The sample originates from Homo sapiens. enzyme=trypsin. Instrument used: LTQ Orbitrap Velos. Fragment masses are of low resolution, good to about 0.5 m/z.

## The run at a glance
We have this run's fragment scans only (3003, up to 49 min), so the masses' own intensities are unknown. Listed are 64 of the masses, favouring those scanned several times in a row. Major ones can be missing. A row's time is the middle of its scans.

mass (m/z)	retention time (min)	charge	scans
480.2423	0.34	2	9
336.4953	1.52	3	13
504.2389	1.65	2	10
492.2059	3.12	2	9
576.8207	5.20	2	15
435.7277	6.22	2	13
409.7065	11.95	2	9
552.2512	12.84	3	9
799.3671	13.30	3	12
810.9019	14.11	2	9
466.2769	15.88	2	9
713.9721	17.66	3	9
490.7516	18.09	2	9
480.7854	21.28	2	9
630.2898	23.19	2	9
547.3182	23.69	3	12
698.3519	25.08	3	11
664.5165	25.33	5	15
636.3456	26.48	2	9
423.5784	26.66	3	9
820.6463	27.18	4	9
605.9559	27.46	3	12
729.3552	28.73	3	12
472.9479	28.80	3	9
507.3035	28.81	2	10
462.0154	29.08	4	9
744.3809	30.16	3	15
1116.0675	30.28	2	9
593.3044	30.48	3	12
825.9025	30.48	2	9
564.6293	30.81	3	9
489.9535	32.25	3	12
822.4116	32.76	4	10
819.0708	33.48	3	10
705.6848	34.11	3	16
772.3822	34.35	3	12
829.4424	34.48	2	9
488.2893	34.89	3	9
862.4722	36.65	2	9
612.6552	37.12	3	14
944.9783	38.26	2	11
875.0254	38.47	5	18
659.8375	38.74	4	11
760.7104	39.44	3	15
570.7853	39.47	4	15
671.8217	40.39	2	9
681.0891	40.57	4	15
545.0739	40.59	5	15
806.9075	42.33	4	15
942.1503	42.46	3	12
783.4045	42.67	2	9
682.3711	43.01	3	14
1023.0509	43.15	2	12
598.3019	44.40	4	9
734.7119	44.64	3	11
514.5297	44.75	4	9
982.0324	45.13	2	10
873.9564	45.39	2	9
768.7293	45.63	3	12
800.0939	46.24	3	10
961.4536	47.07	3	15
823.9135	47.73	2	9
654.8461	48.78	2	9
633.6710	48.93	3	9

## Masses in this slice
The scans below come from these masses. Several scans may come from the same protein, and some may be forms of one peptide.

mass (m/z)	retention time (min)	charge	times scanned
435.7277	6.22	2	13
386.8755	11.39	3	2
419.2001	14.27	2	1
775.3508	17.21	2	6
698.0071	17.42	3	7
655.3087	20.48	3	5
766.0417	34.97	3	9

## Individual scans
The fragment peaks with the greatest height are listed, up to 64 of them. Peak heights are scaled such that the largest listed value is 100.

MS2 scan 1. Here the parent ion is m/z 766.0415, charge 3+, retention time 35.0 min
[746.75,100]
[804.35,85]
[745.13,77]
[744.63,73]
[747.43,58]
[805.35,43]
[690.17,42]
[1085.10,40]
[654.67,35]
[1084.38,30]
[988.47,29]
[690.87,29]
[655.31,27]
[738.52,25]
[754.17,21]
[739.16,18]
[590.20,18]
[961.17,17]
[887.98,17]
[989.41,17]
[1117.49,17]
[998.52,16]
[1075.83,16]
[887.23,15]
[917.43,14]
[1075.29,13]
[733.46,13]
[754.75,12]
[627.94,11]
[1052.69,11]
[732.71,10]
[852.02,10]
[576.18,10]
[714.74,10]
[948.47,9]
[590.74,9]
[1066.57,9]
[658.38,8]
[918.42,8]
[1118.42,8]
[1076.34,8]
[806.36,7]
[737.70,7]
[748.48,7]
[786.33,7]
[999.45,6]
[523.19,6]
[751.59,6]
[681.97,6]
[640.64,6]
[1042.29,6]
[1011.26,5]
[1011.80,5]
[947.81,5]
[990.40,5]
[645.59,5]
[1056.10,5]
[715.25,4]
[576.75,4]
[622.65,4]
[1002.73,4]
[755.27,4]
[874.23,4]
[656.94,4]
Fragment assignments: 523.19 (y4); 804.35 (y7); 917.43 (y8); 988.47 (y9); 1117.49 (y10); 627.94 (y11++); 874.23 (y16++); 947.81 (y17++); 998.52 (y18++); 1056.10 (y19++); 1084.38 (y20++); 739.16 (b7); 1042.29 (b10); 590.20 (b11++); 654.67 (b12++); 690.17 (b13++); 746.75 (b14++); 852.02 (b16++); 887.23 (b17++); 961.17 (b18++); 576.18 (y5-H2O); 1066.57 (b20-H2O++); 805.35 (y7 isotope); 918.42 (y8 isotope); 989.41 (y9 isotope); 1118.42 (y10 isotope)
Top candidate: KGDTFSCM(ox)VGHEALPLAFTQK (99%)
Protein: Immunoglobulin heavy constant alpha 1 (IGHA1, P01876)

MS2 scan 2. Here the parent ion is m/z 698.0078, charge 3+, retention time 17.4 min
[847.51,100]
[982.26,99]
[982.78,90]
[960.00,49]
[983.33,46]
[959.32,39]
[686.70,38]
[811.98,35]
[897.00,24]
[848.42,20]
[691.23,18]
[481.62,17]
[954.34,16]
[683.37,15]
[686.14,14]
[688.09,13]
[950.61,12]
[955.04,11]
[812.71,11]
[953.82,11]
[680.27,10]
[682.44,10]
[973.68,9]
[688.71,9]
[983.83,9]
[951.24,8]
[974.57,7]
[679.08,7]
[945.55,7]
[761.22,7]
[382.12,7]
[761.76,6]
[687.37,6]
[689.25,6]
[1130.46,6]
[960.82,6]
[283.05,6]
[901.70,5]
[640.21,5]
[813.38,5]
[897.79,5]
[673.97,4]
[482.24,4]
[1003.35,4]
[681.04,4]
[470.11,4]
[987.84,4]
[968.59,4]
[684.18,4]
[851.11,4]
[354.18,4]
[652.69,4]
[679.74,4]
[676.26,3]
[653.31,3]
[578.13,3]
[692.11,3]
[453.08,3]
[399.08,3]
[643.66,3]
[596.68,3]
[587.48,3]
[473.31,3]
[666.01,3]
Fragment assignments: 578.13 (y5); 691.23 (y6); 481.62 (y8++); 596.68 (y10++); 811.98 (y14++); 847.51 (y15++); 897.00 (y16++); 954.34 (y17++); 982.26 (y18++); 813.38 (b8); 1130.46 (b11); 959.32 (b18++); 688.09 (y12-H2O++); 973.68 (y18-H2O++); 682.44 (b7-H2O); 683.37 (b7-NH3); 950.61 (b18-H2O++); 684.18 (b7-NH3 isotope); 692.11 (y6 isotope)
Top candidate: KGNVATEISTERDLGQCDR (99%)
Protein: Apolipoprotein B-100 (APOB, P04114)

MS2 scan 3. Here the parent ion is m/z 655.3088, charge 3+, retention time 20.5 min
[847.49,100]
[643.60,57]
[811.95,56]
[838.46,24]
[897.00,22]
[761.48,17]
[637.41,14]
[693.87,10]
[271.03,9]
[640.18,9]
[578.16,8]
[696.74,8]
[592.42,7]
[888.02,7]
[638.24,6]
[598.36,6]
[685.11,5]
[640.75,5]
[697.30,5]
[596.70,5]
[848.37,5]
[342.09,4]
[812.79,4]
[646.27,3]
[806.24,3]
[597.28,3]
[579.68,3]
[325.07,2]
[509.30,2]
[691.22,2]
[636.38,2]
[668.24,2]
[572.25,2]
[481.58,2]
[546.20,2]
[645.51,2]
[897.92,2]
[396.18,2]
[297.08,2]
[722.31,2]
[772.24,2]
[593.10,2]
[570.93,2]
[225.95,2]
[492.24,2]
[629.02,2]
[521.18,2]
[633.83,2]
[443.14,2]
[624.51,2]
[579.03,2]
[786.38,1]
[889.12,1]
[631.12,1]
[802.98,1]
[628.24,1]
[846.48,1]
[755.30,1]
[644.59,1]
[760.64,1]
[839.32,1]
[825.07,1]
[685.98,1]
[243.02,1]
Compared with scan 2, the neutral mass is about 128.10 Da lighter. The peaks in common include scan 2's y5, y6, y10++, y14++, y15++ and y16++.
Fragment assignments: 578.16 (y5); 691.22 (y6); 806.24 (y7); 546.20 (y9++); 596.70 (y10++); 640.18 (y11++); 696.74 (y12++); 761.48 (y13++); 811.95 (y14++); 847.49 (y15++); 897.00 (y16++); 271.03 (b3); 342.09 (b4); 572.25 (b6); 579.68 (b11++); 637.41 (b12++); 693.87 (b13++); 325.07 (b4-NH3); 668.24 (b7-NH3); 579.03 (y5 isotope)
Top candidate: GNVATEISTERDLGQCDR (99%)
Protein: Apolipoprotein B-100 (APOB, P04114)

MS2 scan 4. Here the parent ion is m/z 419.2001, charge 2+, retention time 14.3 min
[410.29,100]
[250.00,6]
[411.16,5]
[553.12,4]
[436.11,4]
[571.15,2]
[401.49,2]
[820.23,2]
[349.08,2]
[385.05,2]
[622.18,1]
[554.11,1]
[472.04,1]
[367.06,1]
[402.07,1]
Fragment assignments: 250.00 (y2); 349.08 (y3); 436.11 (y4); 402.07 (b3); 385.05 (b3-NH3); 472.04 (b4-NH3); 571.15 (b5-NH3); 410.29 (p-H2O++)
Top candidate: QSWSVCK (99%)
Protein: Apolipoprotein B-100 (APOB, P04114)

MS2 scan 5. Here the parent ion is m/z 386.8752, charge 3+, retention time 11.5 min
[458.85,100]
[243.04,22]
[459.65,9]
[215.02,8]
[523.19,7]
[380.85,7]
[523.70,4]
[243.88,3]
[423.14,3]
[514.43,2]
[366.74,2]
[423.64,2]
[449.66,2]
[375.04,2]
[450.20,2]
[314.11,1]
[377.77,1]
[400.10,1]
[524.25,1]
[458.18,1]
Fragment assignments: -
Top candidate: SREAFHAGKR (60%)
Protein: Zinc finger protein 419 (ZNF419, Q96HQ0) (or a close relative), if the peptide is right

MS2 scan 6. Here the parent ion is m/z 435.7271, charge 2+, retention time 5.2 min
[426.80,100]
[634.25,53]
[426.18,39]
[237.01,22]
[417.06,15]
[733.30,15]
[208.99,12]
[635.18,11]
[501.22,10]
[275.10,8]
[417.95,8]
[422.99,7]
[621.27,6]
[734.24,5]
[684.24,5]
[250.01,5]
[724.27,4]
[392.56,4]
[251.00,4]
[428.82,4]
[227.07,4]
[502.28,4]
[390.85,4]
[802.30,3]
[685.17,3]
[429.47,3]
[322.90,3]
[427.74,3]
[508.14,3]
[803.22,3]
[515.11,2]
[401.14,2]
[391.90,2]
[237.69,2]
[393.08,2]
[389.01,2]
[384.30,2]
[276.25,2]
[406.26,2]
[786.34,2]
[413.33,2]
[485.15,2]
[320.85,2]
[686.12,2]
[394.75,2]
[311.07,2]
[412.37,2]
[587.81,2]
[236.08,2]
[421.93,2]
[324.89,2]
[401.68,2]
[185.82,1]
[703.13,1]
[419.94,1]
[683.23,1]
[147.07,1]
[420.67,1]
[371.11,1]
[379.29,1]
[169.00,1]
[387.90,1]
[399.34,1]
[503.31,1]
Fragment assignments: 250.01 (y2); 634.25 (y6); 733.30 (y7); 237.01 (b2); 508.14 (b5); 621.27 (b6); 724.27 (b7); 417.06 (y4-NH3); 208.99 (a2); 426.80 (p-H2O++); 635.18 (y6 isotope); 734.24 (y7 isotope)
Top candidate: HVAEAICK (85%)
Protein: Apolipoprotein B-100 (APOB, P04114)

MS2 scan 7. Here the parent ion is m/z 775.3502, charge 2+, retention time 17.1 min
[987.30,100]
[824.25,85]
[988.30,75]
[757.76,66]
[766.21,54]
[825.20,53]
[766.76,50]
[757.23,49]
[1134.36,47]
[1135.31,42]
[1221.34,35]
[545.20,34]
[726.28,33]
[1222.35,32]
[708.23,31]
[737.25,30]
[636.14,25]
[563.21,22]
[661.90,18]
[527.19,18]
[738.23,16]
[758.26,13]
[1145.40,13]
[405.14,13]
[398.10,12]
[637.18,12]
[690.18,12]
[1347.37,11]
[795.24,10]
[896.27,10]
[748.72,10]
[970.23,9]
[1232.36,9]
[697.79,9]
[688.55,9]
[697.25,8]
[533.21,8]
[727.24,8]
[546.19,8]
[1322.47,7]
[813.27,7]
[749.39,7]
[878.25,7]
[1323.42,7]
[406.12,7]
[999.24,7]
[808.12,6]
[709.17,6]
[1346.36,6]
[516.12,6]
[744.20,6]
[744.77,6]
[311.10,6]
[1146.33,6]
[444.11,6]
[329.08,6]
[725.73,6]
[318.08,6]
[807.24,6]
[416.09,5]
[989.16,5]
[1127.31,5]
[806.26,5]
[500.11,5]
Fragment assignments: 318.08 (y3); 405.14 (y4); 533.21 (y5); 636.14 (y6); 737.25 (y7); 824.25 (y8); 987.30 (y9); 1134.36 (y10); 1221.34 (y11); 1322.47 (y12); 661.90 (y12++); 697.79 (y13++); 725.73 (y14++); 329.08 (b4); 416.09 (b5); 563.21 (b6); 726.28 (b7); 813.27 (b8); 1145.40 (b11); 1232.36 (b12); 1346.36 (b13); 516.12 (y5-NH3); 806.26 (y8-H2O); 807.24 (y8-NH3); 970.23 (y9-NH3); 311.10 (b4-H2O); 398.10 (b5-H2O); 545.20 (b6-H2O); 708.23 (b7-H2O); 795.24 (b8-H2O); 896.27 (b9-H2O); 999.24 (b10-H2O); 1127.31 (b11-H2O); 766.21 (p-H2O++); 637.18 (y6 isotope); 709.17 (b7-H2O isotope); 727.24 (b7 isotope); 738.23 (y7 isotope); 825.20 (y8 isotope); 988.30 (y9 isotope); 1135.31 (y10 isotope); 1146.33 (b11 isotope); 1222.35 (y11 isotope); 1323.42 (y12 isotope)
Top candidate: VGATSFYSTCQSNGK (99%)
Protein: Complement C1s subcomponent (C1S, P09871)

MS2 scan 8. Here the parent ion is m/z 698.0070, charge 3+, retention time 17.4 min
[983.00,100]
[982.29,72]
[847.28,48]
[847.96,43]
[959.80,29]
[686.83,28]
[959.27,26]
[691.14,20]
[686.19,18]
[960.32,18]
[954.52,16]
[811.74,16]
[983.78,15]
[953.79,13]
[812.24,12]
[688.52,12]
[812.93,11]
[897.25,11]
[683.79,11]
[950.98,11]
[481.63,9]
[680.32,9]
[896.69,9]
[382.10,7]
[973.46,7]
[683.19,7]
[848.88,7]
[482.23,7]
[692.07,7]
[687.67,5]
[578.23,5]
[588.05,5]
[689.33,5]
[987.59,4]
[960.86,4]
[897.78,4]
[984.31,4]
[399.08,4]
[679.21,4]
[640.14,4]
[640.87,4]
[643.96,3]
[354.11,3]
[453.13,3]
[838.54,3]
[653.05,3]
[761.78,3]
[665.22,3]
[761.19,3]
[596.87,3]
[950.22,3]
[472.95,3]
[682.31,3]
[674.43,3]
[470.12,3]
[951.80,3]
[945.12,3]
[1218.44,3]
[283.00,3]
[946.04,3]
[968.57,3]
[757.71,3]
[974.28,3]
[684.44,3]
The same precursor as scan 2 and at about the same time. Recurring here: scan 2's y5, y6, y8++, y10++, y14++, y15++, y16++ and y18++.
Fragment assignments: 578.23 (y5); 691.14 (y6); 481.63 (y8++); 596.87 (y10++); 811.74 (y14++); 847.28 (y15++); 897.25 (y16++); 953.79 (y17++); 982.29 (y18++); 643.96 (b12++); 959.80 (b18++); 682.31 (b7-H2O); 692.07 (y6 isotope)
Top candidate: KGNVATEISTERDLGQCDR (99%)
Protein: Apolipoprotein B-100 (APOB, P04114)

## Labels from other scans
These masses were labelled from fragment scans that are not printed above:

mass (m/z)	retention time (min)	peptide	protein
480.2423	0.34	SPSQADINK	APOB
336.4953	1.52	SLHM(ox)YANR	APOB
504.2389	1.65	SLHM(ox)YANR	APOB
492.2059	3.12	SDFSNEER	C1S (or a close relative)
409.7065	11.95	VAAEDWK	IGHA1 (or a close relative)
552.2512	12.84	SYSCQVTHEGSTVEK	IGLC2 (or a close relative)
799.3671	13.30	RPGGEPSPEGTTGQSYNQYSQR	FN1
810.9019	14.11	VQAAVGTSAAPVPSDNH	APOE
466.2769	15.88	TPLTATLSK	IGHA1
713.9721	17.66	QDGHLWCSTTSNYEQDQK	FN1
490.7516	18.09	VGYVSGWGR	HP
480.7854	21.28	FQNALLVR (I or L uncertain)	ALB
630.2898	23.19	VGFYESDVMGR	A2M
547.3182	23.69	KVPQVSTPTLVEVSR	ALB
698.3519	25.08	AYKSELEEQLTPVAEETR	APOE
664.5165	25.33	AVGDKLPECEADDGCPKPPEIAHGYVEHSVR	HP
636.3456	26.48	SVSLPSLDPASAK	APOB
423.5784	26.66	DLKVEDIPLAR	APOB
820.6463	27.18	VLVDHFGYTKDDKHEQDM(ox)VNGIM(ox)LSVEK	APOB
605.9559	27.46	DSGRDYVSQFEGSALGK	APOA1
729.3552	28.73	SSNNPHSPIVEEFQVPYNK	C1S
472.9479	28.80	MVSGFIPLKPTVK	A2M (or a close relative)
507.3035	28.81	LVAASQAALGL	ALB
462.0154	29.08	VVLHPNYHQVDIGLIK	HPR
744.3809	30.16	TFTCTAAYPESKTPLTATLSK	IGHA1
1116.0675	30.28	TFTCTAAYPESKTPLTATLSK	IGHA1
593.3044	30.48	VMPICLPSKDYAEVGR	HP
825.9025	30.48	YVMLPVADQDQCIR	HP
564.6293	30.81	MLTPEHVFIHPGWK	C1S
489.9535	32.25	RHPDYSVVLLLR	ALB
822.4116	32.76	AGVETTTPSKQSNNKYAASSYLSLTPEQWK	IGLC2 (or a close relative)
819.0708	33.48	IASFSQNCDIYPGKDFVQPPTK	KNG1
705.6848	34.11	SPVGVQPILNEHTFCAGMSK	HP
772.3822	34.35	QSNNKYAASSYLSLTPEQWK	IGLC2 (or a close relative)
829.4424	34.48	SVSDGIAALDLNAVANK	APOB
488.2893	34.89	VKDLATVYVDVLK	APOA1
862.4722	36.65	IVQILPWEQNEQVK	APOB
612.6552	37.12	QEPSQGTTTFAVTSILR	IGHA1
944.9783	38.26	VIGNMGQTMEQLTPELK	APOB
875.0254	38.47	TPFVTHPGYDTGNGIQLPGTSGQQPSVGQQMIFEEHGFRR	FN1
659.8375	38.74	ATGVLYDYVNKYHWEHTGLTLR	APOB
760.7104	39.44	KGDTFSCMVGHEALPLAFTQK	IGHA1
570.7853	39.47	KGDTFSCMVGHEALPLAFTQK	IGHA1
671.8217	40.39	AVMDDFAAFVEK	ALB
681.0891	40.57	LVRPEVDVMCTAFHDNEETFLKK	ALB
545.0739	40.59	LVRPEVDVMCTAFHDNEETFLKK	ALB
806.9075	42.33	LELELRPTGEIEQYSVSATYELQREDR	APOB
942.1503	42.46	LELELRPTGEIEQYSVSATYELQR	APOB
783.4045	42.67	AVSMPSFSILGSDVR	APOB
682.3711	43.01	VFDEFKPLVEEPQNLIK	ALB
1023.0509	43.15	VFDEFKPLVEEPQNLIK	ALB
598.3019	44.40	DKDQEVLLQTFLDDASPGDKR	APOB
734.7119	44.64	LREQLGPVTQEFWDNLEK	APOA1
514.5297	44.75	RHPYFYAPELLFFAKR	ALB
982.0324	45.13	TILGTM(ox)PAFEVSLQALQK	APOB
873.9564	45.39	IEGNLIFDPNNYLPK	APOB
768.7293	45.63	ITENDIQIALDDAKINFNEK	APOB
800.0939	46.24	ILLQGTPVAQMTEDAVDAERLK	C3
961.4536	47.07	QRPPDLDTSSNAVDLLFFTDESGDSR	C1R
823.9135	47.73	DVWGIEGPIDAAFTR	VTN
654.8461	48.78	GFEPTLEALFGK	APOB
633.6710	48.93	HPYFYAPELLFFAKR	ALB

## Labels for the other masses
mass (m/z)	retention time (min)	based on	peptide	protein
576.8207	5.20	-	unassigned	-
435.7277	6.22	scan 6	HVAEAICK	APOB
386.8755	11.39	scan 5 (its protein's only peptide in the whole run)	SREAFHAGKR (uncertain)	ZNF419 (or a close relative), if the peptide is right (rests on one peptide)
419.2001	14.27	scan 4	QSWSVCK	APOB
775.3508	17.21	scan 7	VGATSFYSTCQSNGK	C1S
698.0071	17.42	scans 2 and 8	KGNVATEISTERDLGQCDR	APOB
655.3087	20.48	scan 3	GNVATEISTERDLGQCDR	APOB
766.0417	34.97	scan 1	KGDTFSCM(ox)VGHEALPLAFTQK	IGHA1

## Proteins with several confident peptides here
- Scans 2, 3, 4, 6 and 8: 4 peptides of Apolipoprotein B-100 (APOB, P04114). These scans cover residues 196-214, 255-262 and 961-967 of its 4563 residues.